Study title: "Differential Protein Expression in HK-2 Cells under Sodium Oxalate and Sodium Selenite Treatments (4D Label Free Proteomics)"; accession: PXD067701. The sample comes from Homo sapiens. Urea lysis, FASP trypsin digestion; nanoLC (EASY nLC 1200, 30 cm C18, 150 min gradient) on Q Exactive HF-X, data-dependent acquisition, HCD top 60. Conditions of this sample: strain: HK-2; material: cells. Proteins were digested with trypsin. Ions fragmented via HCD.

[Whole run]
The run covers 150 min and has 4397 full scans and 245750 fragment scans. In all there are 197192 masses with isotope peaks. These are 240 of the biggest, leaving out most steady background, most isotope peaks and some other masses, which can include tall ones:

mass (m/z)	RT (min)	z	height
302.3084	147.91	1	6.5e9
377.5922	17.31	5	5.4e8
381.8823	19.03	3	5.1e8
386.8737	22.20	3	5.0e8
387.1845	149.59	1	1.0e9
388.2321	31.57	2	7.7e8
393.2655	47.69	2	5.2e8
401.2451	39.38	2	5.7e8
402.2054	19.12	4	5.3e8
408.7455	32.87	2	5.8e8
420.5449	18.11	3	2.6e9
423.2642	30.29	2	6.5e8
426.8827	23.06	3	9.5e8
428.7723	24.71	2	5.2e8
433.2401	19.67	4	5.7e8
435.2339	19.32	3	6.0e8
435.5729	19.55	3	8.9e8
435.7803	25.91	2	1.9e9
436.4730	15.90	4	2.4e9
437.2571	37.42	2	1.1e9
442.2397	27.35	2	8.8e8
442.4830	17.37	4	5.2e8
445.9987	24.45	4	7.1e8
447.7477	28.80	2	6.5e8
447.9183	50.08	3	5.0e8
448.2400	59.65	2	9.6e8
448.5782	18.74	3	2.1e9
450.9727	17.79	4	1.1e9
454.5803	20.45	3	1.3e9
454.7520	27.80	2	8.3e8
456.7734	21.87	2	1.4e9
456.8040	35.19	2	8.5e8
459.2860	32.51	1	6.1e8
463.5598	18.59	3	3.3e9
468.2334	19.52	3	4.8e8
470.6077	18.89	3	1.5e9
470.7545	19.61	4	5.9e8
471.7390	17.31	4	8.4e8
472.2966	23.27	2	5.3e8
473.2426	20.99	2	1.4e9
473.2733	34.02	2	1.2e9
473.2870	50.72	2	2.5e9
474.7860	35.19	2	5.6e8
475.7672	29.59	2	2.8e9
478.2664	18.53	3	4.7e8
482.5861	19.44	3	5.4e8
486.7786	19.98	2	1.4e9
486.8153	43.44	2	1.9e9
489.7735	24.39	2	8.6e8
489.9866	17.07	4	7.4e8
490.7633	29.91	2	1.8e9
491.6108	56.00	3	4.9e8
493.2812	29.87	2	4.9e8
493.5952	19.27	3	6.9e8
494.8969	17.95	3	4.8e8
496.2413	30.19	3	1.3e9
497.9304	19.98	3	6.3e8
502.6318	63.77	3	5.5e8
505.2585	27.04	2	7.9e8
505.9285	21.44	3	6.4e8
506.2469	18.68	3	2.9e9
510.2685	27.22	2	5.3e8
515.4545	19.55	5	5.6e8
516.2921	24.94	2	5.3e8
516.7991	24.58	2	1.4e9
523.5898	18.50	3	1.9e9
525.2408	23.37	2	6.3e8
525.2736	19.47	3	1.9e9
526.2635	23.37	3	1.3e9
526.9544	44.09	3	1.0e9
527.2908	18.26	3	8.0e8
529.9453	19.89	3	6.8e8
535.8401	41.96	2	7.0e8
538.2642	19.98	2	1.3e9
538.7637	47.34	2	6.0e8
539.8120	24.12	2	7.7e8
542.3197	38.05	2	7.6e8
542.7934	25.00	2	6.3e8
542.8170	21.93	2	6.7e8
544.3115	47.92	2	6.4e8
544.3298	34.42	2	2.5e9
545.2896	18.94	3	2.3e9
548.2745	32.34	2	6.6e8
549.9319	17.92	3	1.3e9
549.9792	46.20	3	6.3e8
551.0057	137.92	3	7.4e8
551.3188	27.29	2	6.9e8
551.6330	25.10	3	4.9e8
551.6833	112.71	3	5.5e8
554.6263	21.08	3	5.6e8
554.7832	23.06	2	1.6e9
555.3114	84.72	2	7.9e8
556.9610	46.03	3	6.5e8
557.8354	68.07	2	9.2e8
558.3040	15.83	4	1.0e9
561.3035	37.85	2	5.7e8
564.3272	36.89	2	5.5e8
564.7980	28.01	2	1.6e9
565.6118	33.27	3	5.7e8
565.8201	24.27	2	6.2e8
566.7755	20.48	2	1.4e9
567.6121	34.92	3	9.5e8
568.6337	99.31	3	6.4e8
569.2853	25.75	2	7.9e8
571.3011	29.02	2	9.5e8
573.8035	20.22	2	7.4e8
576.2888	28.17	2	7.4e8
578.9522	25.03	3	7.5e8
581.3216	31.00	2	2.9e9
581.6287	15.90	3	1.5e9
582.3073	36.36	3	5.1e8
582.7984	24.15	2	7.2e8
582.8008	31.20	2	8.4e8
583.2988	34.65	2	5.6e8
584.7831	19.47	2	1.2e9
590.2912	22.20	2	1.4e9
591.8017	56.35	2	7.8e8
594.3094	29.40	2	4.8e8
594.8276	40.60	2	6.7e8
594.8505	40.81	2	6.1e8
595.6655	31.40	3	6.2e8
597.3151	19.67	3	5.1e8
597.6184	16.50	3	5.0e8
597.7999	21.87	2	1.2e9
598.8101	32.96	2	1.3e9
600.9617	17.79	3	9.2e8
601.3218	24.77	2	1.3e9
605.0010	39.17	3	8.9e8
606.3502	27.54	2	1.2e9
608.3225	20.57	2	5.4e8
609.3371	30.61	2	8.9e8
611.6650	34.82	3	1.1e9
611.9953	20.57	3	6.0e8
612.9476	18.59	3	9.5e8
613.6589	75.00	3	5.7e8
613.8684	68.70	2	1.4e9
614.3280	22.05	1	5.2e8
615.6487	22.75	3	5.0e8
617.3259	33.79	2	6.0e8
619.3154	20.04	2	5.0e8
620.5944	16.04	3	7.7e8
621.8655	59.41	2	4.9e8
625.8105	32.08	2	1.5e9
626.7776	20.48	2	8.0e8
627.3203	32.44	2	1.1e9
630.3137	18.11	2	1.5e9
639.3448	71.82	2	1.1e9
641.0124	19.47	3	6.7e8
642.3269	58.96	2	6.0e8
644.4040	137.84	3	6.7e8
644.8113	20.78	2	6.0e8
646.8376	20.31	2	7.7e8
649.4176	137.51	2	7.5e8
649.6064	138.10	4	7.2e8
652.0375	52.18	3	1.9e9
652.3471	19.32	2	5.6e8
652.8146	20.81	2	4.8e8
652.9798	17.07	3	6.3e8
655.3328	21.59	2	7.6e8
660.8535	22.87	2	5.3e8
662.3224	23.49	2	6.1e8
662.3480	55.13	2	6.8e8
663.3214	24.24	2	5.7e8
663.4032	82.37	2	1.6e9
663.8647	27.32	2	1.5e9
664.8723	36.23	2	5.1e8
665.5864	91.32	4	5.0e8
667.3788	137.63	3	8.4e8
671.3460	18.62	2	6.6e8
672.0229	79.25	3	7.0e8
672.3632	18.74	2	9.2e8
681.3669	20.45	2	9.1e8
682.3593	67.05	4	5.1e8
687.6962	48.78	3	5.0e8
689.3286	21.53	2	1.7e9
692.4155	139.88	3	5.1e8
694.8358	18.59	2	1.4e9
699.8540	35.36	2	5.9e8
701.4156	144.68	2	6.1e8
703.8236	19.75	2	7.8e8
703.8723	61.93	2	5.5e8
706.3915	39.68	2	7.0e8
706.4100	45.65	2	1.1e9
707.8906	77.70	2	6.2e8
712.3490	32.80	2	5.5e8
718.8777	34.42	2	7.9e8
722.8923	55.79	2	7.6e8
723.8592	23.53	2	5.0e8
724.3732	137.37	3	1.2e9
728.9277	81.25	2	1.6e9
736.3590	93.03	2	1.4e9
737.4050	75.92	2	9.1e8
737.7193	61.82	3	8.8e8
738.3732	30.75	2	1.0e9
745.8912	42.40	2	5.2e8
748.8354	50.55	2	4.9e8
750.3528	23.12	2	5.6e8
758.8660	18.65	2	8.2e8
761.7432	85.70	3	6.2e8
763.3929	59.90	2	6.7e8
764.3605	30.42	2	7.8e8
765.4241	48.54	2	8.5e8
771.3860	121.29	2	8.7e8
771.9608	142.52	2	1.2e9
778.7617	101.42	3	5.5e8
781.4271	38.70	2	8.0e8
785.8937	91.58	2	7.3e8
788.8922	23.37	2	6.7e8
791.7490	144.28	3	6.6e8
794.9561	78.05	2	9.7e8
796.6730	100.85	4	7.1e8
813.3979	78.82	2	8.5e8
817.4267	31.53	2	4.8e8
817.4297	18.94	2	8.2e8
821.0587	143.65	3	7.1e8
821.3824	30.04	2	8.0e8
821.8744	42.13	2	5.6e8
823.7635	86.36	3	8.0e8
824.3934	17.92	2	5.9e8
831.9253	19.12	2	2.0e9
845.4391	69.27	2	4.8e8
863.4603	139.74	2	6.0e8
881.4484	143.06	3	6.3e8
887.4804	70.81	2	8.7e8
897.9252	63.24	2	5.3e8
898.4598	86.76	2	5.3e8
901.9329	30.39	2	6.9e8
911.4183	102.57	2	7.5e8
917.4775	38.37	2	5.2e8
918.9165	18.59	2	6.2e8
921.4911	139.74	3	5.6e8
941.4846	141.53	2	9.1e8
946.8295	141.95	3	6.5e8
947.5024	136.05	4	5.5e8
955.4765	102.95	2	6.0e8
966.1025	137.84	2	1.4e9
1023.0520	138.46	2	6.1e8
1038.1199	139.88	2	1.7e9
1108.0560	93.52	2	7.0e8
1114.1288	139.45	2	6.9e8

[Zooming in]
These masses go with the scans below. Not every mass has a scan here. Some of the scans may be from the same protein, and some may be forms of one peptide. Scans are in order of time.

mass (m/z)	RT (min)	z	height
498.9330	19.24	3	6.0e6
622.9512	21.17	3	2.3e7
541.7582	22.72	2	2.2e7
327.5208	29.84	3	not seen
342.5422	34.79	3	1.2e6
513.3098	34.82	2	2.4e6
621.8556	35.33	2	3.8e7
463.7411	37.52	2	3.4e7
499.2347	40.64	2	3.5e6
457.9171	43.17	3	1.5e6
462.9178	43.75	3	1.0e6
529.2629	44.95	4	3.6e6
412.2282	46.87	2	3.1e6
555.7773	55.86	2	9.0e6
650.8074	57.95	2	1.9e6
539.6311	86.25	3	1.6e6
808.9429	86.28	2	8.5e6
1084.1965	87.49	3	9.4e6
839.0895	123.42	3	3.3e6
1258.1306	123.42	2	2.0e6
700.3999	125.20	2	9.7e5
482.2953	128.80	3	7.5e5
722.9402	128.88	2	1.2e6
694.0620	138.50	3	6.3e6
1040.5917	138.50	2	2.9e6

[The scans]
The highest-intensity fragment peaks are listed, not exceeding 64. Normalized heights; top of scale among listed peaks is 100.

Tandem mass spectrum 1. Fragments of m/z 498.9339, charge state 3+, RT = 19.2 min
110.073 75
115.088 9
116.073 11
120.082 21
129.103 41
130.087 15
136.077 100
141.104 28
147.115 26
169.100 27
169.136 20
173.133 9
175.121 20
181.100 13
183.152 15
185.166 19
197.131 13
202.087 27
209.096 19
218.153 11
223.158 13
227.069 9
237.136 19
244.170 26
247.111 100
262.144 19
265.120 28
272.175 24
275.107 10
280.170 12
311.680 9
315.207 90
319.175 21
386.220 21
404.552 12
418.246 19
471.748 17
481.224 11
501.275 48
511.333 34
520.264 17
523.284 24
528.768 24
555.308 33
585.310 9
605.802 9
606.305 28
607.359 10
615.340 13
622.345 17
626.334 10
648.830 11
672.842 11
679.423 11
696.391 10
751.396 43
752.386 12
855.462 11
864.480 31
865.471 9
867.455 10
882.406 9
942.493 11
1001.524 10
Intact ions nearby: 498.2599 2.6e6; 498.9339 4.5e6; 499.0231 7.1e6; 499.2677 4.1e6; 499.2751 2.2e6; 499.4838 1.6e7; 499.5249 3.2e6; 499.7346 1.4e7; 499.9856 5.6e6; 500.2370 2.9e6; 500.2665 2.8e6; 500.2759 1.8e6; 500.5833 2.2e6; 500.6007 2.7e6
Ions assigned: y(1) +R at 175.121; y(3) +GS at 319.175; y(4) +V at 418.246; y(5) +H at 555.308; y(8) +SNV at 855.462; y(9) +S at 942.493; y(9)(2+) at 471.748; y(10)(2+) +N at 528.768; y(11)(2+) +I at 585.310; y(7)-NH3 at 751.396; y(10)-NH3(2+) at 520.264; y(12)-NH3(2+) at 626.334; b(2)-H2O at 209.096; immonium H at 110.073
Proposed sequence: EPVINSSNVHVGSR 0.99
Source protein: Zinc finger protein 638 (ZNF638, Q14966)

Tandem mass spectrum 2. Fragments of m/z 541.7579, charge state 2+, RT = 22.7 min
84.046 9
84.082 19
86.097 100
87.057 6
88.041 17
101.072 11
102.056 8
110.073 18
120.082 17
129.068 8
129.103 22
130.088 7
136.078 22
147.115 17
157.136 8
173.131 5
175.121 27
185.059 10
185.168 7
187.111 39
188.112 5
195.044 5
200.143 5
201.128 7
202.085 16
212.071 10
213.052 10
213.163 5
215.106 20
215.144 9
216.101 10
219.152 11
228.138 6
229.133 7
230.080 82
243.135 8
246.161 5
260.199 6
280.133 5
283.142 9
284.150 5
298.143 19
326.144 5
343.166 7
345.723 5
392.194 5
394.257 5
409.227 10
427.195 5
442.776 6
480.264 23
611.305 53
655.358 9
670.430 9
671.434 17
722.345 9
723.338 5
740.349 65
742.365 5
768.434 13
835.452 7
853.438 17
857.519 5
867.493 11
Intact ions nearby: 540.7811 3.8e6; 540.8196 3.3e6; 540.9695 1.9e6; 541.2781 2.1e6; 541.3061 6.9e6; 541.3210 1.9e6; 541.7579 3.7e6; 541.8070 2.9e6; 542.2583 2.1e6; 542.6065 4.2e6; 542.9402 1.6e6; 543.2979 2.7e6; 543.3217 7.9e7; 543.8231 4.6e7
Ions assigned: y(1) +R at 175.121; y(2) +A at 246.161; y(3) +Y at 409.227; y(4) +A at 480.264; y(5) +M at 611.305; y(6) +E at 740.349; y(7) +I at 853.438; b(2) +DN at 230.080; b(3) +I at 343.166; y(2)-NH3 at 229.133; y(3)-NH3 at 392.194; y(6)-H2O at 722.345; b(2)-H2O at 212.071; b(2)-NH3 at 213.052; b(3)-NH3 at 326.144; a(1) at 88.041; a(2) at 202.085; int. NI-CO at 200.143; int. IE-CO at 215.144; int. NI at 228.138; int. IE at 243.135; immonium E-H2O at 84.046; immonium L/I at 86.097; immonium N at 87.057; immonium E at 102.056; immonium Y at 136.078
Proposed sequence: DNIEMAYAR 0.99
Source protein: Nuclear pore complex protein Nup93 (NUP93, Q8N1F7)

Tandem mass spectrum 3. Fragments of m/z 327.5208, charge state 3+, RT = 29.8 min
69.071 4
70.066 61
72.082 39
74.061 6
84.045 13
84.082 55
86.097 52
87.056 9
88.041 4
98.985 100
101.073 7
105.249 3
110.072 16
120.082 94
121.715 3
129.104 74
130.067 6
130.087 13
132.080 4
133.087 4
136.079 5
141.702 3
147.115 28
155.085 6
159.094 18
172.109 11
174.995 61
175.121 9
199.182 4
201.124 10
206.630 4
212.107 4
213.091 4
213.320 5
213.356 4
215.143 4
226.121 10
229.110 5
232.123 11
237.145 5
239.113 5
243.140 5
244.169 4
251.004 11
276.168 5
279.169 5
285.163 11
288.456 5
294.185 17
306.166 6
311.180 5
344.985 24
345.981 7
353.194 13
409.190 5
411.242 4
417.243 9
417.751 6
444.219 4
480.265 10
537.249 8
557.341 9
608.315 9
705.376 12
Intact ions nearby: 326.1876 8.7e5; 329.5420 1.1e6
Ions assigned: y(1) +K at 147.115; y(1)(2+) at 74.061; y(2) +F at 294.185; y(3) +W at 480.265; y(5) +GA at 608.315; y(6) +P at 705.376; y(6)(2+) at 353.194; y(7)(2+) +K at 417.243; b(2) +FK at 276.168; y(1)-H2O at 129.104; y(1)-NH3 at 130.087; y(3)-NH3(2+) at 232.123; int. PGA at 226.121; immonium P at 70.066; immonium K-NH3 at 84.082; immonium F at 120.082; immonium W at 159.094
Proposed sequence: FKPGAWFK 0.99
Source protein: Bystin (BYSL, Q13895)

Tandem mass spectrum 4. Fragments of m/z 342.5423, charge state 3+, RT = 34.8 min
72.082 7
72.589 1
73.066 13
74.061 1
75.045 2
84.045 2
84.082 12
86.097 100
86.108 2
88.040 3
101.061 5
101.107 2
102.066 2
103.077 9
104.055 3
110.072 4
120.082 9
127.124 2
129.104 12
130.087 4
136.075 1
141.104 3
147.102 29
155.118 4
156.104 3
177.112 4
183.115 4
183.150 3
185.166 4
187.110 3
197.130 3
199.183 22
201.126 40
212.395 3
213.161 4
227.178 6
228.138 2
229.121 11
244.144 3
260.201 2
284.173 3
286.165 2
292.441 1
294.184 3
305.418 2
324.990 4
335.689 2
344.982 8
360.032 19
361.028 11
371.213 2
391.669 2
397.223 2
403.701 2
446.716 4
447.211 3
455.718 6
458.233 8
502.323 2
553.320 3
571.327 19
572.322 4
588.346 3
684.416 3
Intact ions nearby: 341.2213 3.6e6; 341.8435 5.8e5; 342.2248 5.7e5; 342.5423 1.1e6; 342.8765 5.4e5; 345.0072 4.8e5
Ions assigned: y(1)(2+) +K at 74.061; y(2) +H at 284.173; y(3) +S at 371.213; y(4) +S at 458.233; y(5) +L at 571.327; y(5)(2+) at 286.165; y(6) +I at 684.416; b(2) +DI at 229.121; y(1)-H2O at 129.104; y(1)-NH3 at 130.087; y(5)-H2O at 553.320; a(1) at 88.040; a(2) at 201.126; int. IL-CO at 199.183; int. IL at 227.178; immonium K-NH3 at 84.082; immonium L/I at 86.097; immonium K at 101.107; immonium H at 110.072
Proposed sequence: DILILSSHK 0.98
Source protein: Zinc finger protein 638 (ZNF638, Q14966)

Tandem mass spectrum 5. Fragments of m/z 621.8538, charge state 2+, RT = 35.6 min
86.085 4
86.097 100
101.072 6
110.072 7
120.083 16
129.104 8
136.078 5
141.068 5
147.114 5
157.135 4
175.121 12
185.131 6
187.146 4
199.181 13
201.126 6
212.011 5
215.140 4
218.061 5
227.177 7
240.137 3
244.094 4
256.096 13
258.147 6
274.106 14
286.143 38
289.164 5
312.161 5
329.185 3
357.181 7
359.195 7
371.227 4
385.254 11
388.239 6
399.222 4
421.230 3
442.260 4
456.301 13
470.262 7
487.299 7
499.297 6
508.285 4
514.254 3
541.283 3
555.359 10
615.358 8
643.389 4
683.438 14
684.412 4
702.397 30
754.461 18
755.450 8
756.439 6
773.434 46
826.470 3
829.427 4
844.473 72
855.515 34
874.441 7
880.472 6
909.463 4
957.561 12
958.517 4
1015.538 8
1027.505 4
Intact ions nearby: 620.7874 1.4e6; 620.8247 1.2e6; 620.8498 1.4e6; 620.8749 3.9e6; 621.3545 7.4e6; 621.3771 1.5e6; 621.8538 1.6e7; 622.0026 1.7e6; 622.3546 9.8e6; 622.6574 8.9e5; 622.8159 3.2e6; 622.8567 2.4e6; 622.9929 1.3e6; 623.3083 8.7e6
Ions assigned: y(1) +R at 175.121; y(2) +N at 289.164; y(3) +V at 388.239; y(4) +V at 487.299; y(5) +Q at 615.358; y(6) +S at 702.397; y(7) +A at 773.434; y(8) +A at 844.473; y(9) +L at 957.561; b(3) +GDL at 286.143; b(4) +L at 399.222; b(5) +A at 470.262; y(8)-H2O at 826.470; a(3) at 258.147; int. LA-CO at 157.135; int. LA at 185.131; int. LL-CO at 199.181; int. LL at 227.177; immonium L/I at 86.097; immonium Q at 101.072
Proposed sequence: GDLLAASQVVNR 0.99
Source protein: Nuclear pore complex protein Nup93 (NUP93, Q8N1F7)

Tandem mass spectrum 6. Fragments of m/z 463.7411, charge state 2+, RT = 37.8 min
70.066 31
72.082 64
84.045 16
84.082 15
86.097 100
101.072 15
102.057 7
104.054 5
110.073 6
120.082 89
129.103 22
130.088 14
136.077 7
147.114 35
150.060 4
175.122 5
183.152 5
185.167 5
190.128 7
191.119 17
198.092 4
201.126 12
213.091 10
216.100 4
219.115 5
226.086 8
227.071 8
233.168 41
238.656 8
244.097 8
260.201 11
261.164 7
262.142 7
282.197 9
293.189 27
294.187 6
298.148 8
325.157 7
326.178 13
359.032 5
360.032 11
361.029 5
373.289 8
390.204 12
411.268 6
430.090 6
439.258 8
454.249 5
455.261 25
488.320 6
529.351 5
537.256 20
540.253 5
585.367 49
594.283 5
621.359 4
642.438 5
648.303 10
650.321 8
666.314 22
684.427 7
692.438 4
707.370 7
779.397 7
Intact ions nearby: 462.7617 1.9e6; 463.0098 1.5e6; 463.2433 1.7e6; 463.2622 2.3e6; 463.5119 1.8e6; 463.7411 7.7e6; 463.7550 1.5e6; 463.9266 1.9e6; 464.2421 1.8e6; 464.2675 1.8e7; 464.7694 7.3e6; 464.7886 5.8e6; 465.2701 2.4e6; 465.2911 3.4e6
Ions assigned: no ion series assigned
Proposed sequence: no confident match

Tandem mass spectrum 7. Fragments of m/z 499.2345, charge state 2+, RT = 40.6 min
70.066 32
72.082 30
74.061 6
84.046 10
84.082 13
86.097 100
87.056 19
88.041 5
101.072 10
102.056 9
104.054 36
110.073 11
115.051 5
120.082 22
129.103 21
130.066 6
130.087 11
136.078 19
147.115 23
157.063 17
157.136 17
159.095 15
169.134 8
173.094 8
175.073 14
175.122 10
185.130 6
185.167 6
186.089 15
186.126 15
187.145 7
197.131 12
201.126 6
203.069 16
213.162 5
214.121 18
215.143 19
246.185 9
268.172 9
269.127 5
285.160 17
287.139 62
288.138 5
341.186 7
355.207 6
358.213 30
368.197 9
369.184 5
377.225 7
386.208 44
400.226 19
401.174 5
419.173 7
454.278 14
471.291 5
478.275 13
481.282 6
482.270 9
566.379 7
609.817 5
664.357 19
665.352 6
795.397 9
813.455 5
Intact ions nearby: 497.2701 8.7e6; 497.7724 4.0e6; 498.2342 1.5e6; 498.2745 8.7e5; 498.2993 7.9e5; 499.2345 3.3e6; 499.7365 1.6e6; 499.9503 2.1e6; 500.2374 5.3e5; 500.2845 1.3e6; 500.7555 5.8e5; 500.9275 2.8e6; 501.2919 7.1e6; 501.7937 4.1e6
Ions assigned: y(1) +K at 147.115; y(2) +V at 246.185; y(3) +M at 377.225; y(4) +T at 478.275; y(5) +W at 664.357; y(6) +M at 795.397; b(2) +SD at 203.069; y(1)-H2O at 129.103; y(1)-NH3 at 130.087; a(2) at 175.073; immonium V at 72.082; immonium T at 74.061; immonium K-NH3 at 84.082; immonium D at 88.041; immonium M at 104.054; immonium W at 159.095
Proposed sequence: SDMWTMVK 0.95
Source protein: Nuclear pore complex protein Nup93 (NUP93, Q8N1F7)

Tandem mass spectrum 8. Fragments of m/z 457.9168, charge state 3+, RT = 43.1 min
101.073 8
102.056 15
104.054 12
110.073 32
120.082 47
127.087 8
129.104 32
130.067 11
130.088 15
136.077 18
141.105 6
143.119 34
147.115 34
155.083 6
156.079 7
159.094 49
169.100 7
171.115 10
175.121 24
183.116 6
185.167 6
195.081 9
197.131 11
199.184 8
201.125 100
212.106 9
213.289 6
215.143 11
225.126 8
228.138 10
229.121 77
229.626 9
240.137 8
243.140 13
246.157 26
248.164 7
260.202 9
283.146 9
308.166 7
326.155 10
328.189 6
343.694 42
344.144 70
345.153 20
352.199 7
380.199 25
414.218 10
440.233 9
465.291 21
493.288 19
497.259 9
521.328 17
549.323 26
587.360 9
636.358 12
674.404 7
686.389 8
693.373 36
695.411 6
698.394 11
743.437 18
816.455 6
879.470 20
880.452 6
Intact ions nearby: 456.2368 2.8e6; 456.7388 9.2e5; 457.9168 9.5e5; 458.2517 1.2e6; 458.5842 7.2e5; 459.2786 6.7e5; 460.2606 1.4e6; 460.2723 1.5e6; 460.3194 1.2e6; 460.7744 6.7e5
Ions assigned: y(1) +R at 175.121; y(4) +AFK at 521.328; y(5) +D at 636.358; y(6) +G at 693.373; y(7) +W at 879.470; y(7)(2+) at 440.233; b(2) +PG at 155.083; b(3) +G at 212.106; b(5) +PA at 380.199; b(6) +L at 493.288; a(2) at 127.087; a(6) at 465.291; int. GGPA at 283.146; immonium F at 120.082; immonium W at 159.094
Proposed sequence: PGGPALWGDAFKR 0.98
Source protein: Protein NipSnap homolog 3A (NIPSNAP3A, Q9UFN0)

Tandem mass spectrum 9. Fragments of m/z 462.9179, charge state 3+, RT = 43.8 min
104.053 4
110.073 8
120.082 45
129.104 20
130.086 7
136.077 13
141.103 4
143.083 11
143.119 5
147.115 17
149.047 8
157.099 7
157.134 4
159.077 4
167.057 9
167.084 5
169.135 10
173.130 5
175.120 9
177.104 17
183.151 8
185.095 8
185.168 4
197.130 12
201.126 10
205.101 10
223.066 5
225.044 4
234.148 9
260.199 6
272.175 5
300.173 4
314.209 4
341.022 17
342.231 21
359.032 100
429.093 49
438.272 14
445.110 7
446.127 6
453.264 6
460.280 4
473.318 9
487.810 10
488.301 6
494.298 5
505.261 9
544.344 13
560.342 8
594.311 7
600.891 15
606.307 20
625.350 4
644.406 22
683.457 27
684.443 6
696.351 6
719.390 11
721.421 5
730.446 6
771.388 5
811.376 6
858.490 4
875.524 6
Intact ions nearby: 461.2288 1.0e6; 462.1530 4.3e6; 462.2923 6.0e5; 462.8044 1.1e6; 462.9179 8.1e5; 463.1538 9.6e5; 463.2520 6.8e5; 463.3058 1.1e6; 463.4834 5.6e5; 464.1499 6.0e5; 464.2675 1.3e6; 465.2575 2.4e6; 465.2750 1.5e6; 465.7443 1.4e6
Ions assigned: y(1) +K at 147.115; y(2) +L at 260.199; y(4) +SF at 494.298; y(6) +LN at 721.421; y(7) +H at 858.490; y(1)-H2O at 129.104; y(1)-NH3 at 130.086; immonium H at 110.073; immonium F at 120.082
Proposed sequence: EEAPTHLNSFLK selected as M+1 0.15; alternatively AHASLNPALFSMK 0.15
Different peptides fit this precursor.

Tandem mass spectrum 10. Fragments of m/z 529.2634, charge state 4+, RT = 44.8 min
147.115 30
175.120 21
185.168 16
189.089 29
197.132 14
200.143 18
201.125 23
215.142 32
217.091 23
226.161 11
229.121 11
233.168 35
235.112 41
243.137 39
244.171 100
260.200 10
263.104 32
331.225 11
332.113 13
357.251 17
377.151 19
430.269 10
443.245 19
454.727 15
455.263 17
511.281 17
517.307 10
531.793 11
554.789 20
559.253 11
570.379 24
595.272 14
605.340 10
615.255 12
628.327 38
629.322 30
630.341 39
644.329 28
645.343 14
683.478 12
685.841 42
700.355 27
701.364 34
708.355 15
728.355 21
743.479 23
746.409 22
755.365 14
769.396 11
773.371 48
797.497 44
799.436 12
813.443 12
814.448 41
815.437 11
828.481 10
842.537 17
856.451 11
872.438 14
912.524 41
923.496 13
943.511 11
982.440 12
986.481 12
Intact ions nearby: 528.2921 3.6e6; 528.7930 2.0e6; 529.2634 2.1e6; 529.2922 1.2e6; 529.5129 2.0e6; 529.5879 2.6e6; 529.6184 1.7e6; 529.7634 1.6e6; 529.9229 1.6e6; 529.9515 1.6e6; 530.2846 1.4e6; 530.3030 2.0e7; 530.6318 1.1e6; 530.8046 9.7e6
Ions assigned: y(1) +K at 147.115; y(2) +L at 260.200; y(5) +C[Carbamidomethyl]SH at 644.329; y(6) +E at 773.371; y(7) +V at 872.438; y(8) +N at 986.481; y(6)-H2O at 755.365; a(2) at 233.168
Proposed sequence: IFPHLC[Carbamidomethyl]SLC[Carbamidomethyl]NVEC[Carbamidomethyl]SHLK 0.90
Source protein: Zinc finger protein 638 (ZNF638, Q14966)

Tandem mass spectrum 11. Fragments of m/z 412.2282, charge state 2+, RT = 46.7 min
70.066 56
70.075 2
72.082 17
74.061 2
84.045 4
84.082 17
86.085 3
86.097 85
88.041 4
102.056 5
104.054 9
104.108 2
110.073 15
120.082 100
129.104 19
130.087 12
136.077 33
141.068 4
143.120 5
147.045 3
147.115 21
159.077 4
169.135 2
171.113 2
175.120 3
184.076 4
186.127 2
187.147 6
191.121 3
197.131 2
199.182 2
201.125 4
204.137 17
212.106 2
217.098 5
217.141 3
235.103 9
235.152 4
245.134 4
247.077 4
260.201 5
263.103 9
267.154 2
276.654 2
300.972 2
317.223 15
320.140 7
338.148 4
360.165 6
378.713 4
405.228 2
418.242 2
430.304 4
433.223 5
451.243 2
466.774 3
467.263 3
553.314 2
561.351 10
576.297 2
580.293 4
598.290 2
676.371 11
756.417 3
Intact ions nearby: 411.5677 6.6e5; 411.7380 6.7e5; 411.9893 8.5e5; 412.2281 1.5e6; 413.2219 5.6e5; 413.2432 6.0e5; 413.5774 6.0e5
Ions assigned: y(1) +K at 147.115; y(2) +G at 204.137; y(3) +L at 317.223; y(4) +I at 430.304; y(5) +M at 561.351; y(6) +D at 676.371; b(2) +FD at 263.103; y(1)-H2O at 129.104; y(1)-NH3 at 130.087; y(2)-H2O at 186.127; int. LG-CO at 143.120; int. LG at 171.113; int. MI-CO at 217.141; int. MI at 245.134; int. DM at 247.077; int. DMI at 360.165; immonium K-NH3 at 84.082; immonium L/I at 86.097; immonium D at 88.041; immonium M at 104.054; immonium F at 120.082
Proposed sequence: FDMILGK 0.99
Source protein: Nuclear pore complex protein Nup93 (NUP93, Q8N1F7)

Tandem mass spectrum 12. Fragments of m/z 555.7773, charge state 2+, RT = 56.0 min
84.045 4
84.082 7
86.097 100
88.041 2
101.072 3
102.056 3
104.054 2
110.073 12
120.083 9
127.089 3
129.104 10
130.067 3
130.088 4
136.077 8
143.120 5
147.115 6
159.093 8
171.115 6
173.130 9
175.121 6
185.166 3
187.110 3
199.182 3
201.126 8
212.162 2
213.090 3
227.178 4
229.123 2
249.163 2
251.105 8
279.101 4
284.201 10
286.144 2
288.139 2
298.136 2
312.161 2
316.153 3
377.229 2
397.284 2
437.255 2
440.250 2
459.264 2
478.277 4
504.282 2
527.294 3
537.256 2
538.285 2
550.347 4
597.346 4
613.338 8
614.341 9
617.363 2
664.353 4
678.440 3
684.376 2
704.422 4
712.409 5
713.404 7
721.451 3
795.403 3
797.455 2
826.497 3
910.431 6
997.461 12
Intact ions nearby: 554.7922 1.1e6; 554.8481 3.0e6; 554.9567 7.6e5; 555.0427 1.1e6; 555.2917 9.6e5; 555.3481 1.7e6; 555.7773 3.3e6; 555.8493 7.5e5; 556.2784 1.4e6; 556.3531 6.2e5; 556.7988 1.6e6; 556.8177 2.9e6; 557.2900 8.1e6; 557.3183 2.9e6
Compared with scan 7, this peptide measures about 113.09 Da heavier. The peaks in common include scan 7's y(1), y(3), y(4), y(5) and y(6). Shifted by that mass: that scan's b(2) to 316.153 (b(3) here).
Ions assigned: y(1) +K at 147.115; y(3) +MV at 377.229; y(4) +T at 478.277; y(5) +W at 664.353; y(6) +M at 795.403; y(7) +D at 910.431; y(8) +S at 997.461; b(2) +IS at 201.126; b(3) +D at 316.153; y(1)-H2O at 129.104; y(1)-NH3 at 130.088; a(2) at 173.130; int. WT at 288.139; immonium K-NH3 at 84.082; immonium L/I at 86.097; immonium D at 88.041; immonium M at 104.054; immonium W at 159.093
Proposed sequence: ISDMWTMVK 0.99
Source protein: Nuclear pore complex protein Nup93 (NUP93, Q8N1F7)

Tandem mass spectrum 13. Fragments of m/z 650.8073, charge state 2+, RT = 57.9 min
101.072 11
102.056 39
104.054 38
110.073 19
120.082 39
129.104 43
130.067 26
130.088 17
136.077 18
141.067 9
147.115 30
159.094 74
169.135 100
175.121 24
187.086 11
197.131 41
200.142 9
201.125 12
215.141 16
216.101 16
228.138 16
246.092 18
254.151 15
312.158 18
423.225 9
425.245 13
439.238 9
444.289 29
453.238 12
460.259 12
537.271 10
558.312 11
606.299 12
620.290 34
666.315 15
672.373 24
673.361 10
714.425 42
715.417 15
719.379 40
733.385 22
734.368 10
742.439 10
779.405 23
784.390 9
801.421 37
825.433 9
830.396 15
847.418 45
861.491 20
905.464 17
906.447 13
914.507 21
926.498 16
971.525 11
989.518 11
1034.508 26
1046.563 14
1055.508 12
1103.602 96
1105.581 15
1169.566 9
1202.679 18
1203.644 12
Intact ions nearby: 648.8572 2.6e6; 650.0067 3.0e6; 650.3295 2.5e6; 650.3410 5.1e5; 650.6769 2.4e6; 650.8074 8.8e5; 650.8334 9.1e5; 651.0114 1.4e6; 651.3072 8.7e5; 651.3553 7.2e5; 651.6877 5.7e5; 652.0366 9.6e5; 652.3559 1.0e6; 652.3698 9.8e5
Ions assigned: y(1) +K at 147.115; y(3) +FE at 423.225; y(4) +N at 537.271; y(5) +E at 666.315; y(6) +L at 779.405; y(8) +EF at 1055.508; y(9) +N at 1169.566; b(2) +MN at 246.092; y(1)-H2O at 129.104; y(1)-NH3 at 130.088; immonium E at 102.056; immonium M at 104.054; immonium F at 120.082
Proposed sequence: MNEFLENFEK 0.99
Source protein: Protein NipSnap homolog 3A (NIPSNAP3A, Q9UFN0)
Further peaks fit a co-eluting peptide: KGFSEGLWEIENNPTVK (3+), giving y(6) at 672.373; b(7) at 719.379; y(7) at 801.421; b(8) at 905.464; y(8) at 914.507; b(9) at 1034.508

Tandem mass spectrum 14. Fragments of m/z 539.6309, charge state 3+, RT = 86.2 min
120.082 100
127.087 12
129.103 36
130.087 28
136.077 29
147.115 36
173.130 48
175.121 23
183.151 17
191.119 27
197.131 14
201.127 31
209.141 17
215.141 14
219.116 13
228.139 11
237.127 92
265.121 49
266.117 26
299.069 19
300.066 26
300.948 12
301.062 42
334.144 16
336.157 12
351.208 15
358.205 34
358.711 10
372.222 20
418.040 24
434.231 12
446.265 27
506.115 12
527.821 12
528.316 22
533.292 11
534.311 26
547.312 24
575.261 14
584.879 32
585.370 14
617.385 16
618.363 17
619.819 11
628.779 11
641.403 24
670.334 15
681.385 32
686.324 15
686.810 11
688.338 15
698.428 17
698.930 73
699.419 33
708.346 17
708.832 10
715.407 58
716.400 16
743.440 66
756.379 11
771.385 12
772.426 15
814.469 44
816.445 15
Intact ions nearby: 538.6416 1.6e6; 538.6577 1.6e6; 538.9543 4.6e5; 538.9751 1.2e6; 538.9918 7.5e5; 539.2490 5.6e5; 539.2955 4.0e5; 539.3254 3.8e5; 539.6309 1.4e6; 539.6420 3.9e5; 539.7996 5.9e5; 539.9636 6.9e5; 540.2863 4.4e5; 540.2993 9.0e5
Ions assigned: y(1) +K at 147.115; y(4) +DAL at 446.265; y(5) +T at 547.312; y(7) +PA at 715.407; y(7)(2+) at 358.205; y(8) +T at 816.445; b(5) at 575.261; b(6) +L at 688.338; y(1)-H2O at 129.103; y(1)-NH3 at 130.087; b(6)-H2O at 670.334
Proposed sequence: QMTDVLLTPATDALK 0.90
Source protein: Nuclear pore complex protein Nup93 (NUP93, Q8N1F7)

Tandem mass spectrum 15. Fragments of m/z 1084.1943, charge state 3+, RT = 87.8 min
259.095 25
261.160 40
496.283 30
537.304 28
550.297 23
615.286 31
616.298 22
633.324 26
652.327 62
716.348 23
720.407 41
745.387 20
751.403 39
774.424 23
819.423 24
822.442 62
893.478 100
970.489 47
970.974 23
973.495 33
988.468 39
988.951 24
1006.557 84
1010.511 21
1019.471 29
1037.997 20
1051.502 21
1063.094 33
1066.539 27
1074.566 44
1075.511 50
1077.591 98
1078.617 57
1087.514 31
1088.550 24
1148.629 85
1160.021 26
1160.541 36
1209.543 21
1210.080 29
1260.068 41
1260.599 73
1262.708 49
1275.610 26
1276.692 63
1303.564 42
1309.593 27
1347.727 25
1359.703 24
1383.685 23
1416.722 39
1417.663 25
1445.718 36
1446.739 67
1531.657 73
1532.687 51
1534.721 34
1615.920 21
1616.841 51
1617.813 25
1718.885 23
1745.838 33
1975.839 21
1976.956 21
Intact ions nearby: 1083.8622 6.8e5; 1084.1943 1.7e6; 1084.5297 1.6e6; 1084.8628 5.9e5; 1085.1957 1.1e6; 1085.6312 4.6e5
Ions assigned: y(7) at 774.424; y(12) at 1359.703; y(13) +G at 1416.722; y(18)(2+) at 988.468; y(19)(2+) +V at 1037.997; y(21)(2+) +DE at 1160.021; y(22)(2+) +V at 1209.543; y(23)(2+) +T at 1260.068; y(24)(2+) +V at 1309.593; b(2) +EE at 259.095; b(11) at 1275.610; b(5)-H2O at 615.286
Proposed sequence: EELNFVTVDEVGEEEDGDNDLKVELAQSK 0.90
Source protein: Zinc finger protein 638 (ZNF638, Q14966)

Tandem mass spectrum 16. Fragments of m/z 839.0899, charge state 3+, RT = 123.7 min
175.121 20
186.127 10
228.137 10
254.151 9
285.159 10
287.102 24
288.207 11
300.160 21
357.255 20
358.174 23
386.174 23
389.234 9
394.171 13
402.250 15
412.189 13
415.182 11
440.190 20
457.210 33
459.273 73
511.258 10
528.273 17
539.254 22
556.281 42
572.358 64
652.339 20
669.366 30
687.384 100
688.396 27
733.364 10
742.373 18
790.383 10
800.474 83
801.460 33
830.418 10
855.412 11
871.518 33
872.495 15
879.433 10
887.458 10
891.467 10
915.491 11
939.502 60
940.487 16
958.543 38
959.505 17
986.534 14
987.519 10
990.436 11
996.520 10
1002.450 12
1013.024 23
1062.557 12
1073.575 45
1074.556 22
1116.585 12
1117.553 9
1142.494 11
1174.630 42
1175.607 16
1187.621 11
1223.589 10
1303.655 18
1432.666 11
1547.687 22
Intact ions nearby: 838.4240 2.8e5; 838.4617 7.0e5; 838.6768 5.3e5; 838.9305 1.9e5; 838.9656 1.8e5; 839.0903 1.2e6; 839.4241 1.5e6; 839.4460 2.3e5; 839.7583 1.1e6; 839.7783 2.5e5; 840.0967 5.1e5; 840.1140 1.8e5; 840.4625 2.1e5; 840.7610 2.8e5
Ions assigned: y(1) +R at 175.121; y(2) +I at 288.207; y(3) +N at 402.250; y(4) +G at 459.273; y(5) +L at 572.358; y(6) +D at 687.384; y(7) +L at 800.474; y(8) +A at 871.518; y(9) +S at 958.543; y(10) +D at 1073.575; y(11) +T at 1174.630; y(12) +E at 1303.655; y(12)(2+) at 652.339; b(3) +GDN at 287.102; b(4) +V at 386.174; b(5) +A at 457.210; b(6) +V at 556.281; b(7) +I at 669.366; b(6)-NH3 at 539.254; a(4) at 358.174; int. NI at 228.137; int. NVA at 285.159; int. IGE at 300.160
Proposed sequence: GDNVAVIGEIDEETDSALDLGNIR 0.99
Source protein: U6 snRNA-associated Sm-like protein LSm8 (LSM8, O95777)

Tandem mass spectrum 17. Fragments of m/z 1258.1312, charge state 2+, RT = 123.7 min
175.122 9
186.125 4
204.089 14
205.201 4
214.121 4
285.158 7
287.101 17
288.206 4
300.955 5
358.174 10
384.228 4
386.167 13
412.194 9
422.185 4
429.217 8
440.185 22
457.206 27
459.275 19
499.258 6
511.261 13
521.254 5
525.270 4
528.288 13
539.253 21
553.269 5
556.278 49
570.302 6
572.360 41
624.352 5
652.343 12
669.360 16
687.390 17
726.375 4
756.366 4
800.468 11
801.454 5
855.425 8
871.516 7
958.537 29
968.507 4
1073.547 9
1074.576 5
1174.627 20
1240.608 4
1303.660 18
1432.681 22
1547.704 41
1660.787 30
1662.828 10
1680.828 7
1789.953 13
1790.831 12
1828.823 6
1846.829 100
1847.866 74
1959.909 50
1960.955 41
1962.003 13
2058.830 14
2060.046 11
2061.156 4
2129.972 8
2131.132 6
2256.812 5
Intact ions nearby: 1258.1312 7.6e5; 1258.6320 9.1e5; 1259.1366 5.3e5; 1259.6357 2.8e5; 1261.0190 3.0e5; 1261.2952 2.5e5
Same neutral mass as scan 16, in a different charge state and at about the same time. The peaks in common include that scan's y(5), y(6), y(7), y(8), y(9), y(11), y(12) and y(12)(2+).
Ions assigned: y(1) +R at 175.122; y(2) +I at 288.206; y(4) +GN at 459.275; y(5) +L at 572.360; y(6) +D at 687.390; y(7) +L at 800.468; y(8) +A at 871.516; y(9) +S at 958.537; y(10) +D at 1073.547; y(11) +T at 1174.627; y(12) +E at 1303.660; y(12)(2+) at 652.343; y(13) +E at 1432.681; y(14) +D at 1547.704; y(15) +I at 1660.787; b(3) +GDN at 287.101; b(4) +V at 386.167; b(5) +A at 457.206; b(6) +V at 556.278; b(7) +I at 669.360; b(8) +G at 726.375; b(9) +E at 855.425; b(10) +I at 968.507; b(18) at 1828.823; b(5)-NH3 at 440.185; b(6)-NH3 at 539.253; a(4) at 358.174; int. NV-CO at 186.125; int. NV at 214.121; int. NVA at 285.158; int. NVAV at 384.228
Proposed sequence: GDNVAVIGEIDEETDSALDLGNIR 0.99
Source protein: U6 snRNA-associated Sm-like protein LSm8 (LSM8, O95777)

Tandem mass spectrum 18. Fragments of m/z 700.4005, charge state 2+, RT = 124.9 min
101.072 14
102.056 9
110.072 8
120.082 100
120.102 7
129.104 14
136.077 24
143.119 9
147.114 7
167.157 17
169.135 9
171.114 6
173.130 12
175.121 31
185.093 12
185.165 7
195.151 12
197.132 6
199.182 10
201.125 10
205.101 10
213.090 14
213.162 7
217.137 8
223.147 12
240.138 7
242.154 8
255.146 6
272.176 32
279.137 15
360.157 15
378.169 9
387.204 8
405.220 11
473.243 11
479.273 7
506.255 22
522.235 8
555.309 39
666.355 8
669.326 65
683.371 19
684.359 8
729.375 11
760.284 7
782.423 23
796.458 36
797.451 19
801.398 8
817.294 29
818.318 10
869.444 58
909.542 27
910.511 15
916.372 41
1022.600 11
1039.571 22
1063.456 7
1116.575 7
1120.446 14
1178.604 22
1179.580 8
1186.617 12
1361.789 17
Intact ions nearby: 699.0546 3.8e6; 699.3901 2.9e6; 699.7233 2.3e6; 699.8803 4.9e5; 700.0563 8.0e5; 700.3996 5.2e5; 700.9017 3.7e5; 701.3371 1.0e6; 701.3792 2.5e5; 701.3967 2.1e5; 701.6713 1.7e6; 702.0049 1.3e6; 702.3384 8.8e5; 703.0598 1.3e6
Ions assigned: y(1) +R at 175.121; y(2) +P at 272.176; y(4) +PW at 555.309; y(5) +Q at 683.371; y(6) +L at 796.458; y(7) +L at 909.542; b(3) +ETF at 378.169; y(2)-NH3 at 255.146; y(5)-NH3 at 666.355; b(2)-H2O at 213.090; b(3)-H2O at 360.157; b(4)-H2O at 473.243; a(1) at 102.056; immonium Q at 101.072; immonium F at 120.082
Proposed sequence: ETFLLLQPWPR 0.99
Source protein: Transmembrane protein 132A (TMEM132A, Q24JP5)

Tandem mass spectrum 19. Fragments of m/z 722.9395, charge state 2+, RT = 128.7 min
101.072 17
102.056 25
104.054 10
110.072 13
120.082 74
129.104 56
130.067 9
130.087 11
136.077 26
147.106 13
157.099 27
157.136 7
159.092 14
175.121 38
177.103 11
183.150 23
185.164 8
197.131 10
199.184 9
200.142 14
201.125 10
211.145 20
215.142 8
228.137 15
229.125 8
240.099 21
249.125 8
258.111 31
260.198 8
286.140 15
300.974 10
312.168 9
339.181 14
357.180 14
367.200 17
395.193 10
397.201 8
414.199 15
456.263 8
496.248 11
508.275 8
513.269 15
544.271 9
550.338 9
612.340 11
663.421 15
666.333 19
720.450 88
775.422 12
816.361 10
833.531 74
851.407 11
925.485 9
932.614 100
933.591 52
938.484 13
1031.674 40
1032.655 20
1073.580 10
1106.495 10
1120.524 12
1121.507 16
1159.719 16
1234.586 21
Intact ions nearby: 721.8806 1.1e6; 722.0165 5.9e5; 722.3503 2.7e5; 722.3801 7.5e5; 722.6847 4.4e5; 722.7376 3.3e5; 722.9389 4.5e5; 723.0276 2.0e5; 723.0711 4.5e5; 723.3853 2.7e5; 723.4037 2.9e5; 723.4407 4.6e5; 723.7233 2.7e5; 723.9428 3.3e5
Ions assigned: y(1) +R at 175.121; y(4) +YIV at 550.338; y(5) +L at 663.421; y(6) +G at 720.450; y(7) +L at 833.531; y(8) +V at 932.614; y(9) +V at 1031.674; y(10) +Q at 1159.719; b(2) +GV at 157.099; b(3) +E at 286.140; b(4) +Q at 414.199; b(5) +V at 513.269; b(6) +V at 612.340; b(5)-NH3 at 496.248; a(2) at 129.104; int. VEQ at 357.180; immonium Q at 101.072; immonium E at 102.056; immonium Y at 136.077
Proposed sequence: GVEQVVLGLYIVR 0.99
Source protein: U6 snRNA-associated Sm-like protein LSm8 (LSM8, O95777)

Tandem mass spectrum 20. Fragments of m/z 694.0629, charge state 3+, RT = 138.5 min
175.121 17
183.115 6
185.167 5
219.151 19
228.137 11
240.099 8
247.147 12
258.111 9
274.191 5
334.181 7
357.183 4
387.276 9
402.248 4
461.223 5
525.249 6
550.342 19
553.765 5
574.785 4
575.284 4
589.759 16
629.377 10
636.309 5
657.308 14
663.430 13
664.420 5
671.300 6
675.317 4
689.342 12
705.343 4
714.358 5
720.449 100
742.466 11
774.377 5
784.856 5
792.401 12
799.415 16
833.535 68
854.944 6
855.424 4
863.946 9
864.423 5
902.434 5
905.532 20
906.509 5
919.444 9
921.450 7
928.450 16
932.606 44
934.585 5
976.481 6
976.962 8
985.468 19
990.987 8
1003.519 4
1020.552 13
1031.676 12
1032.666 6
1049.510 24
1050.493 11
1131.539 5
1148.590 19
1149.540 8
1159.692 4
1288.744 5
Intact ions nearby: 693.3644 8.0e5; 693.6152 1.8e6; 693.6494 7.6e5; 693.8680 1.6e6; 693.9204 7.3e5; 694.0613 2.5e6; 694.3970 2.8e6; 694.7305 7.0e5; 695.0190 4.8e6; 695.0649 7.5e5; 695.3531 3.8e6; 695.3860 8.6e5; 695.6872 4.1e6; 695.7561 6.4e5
Relative to scan 19, this peptide measures about 635.30 Da heavier. Shared peaks include that scan's y(1), y(4), y(5), y(6), y(7), y(8) and y(9). Moved by the same mass: that scan's b(2) to 792.401 (b(8) here), b(3) to 921.450 (b(9) here), b(4) to 1049.510 (b(10) here).
Ions assigned: y(1) +R at 175.121; y(2) +V at 274.191; y(3) +I at 387.276; y(4) +Y at 550.342; y(5) +L at 663.430; y(6) +G at 720.449; y(7) +L at 833.535; y(8) +V at 932.606; y(9) +V at 1031.676; b(2) +VF at 247.147; b(3) +S at 334.181; b(6) +SSQ at 636.309; b(8) +GV at 792.401; b(9) +E at 921.450; b(10) +Q at 1049.510; b(7)-H2O at 675.317; b(11)-NH3 at 1131.539; a(2) at 219.151; int. QV at 228.137; int. EQ-H2O at 240.099; int. EQ at 258.111; int. VEQ at 357.183
Proposed sequence: VFSSSQGVEQVVLGLYIVR 0.99
Source protein: U6 snRNA-associated Sm-like protein LSm8 (LSM8, O95777)

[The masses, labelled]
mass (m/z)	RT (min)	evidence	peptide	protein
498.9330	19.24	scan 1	EPVINSSNVHVGSR	ZNF638
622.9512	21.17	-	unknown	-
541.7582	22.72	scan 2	DNIEMAYAR	NUP93
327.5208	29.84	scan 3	FKPGAWFK	BYSL
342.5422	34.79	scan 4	DILILSSHK	ZNF638
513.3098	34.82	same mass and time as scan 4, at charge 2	DILILSSHK	ZNF638
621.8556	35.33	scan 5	GDLLAASQVVNR	NUP93
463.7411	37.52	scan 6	unknown	-
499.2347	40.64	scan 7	SDMWTMVK	NUP93
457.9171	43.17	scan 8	PGGPALWGDAFKR	NIPSNAP3A
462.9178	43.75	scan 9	EEAPTHLNSFLK selected as M+1 (only a guess)	-
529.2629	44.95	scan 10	IFPHLC[Carbamidomethyl]SLC[Carbamidomethyl]NVEC[Carbamidomethyl]SHLK	ZNF638
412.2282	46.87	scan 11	FDMILGK	NUP93
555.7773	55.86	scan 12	ISDMWTMVK	NUP93
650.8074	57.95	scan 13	MNEFLENFEK	NIPSNAP3A
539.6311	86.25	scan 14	QMTDVLLTPATDALK	NUP93
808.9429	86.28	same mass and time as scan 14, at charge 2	QMTDVLLTPATDALK	NUP93
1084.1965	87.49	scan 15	EELNFVTVDEVGEEEDGDNDLKVELAQSK	ZNF638
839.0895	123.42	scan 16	GDNVAVIGEIDEETDSALDLGNIR	LSM8
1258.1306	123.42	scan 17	GDNVAVIGEIDEETDSALDLGNIR	LSM8
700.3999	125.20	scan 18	ETFLLLQPWPR	TMEM132A
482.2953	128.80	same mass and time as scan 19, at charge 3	GVEQVVLGLYIVR	LSM8
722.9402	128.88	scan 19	GVEQVVLGLYIVR	LSM8
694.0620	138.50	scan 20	VFSSSQGVEQVVLGLYIVR	LSM8
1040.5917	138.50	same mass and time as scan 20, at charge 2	VFSSSQGVEQVVLGLYIVR	LSM8

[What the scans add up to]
- Scans 1, 4, 10 and 15: 4 peptides of Zinc finger protein 638 (ZNF638, Q14966). These scans cover residues 354-367, 423-439, 934-942 and 1770-1798 of its 1978 residues.
- Scans 2, 5, 7, 11, 12 and 14: 6 peptides of Nuclear pore complex protein Nup93 (NUP93, Q8N1F7). These scans cover residues 179-187, 220-243, 329-340 and 580-586 of its 819 residues.
- Scans 8 and 13: 2 peptides of Protein NipSnap homolog 3A (NIPSNAP3A, Q9UFN0). These scans cover residues 49-58 and 155-167 of its 247 residues.
- Scans 16, 17, 19 and 20: 3 peptides of U6 snRNA-associated Sm-like protein LSm8 (LSM8, O95777). These scans cover residues 45-87 of its 96 residues.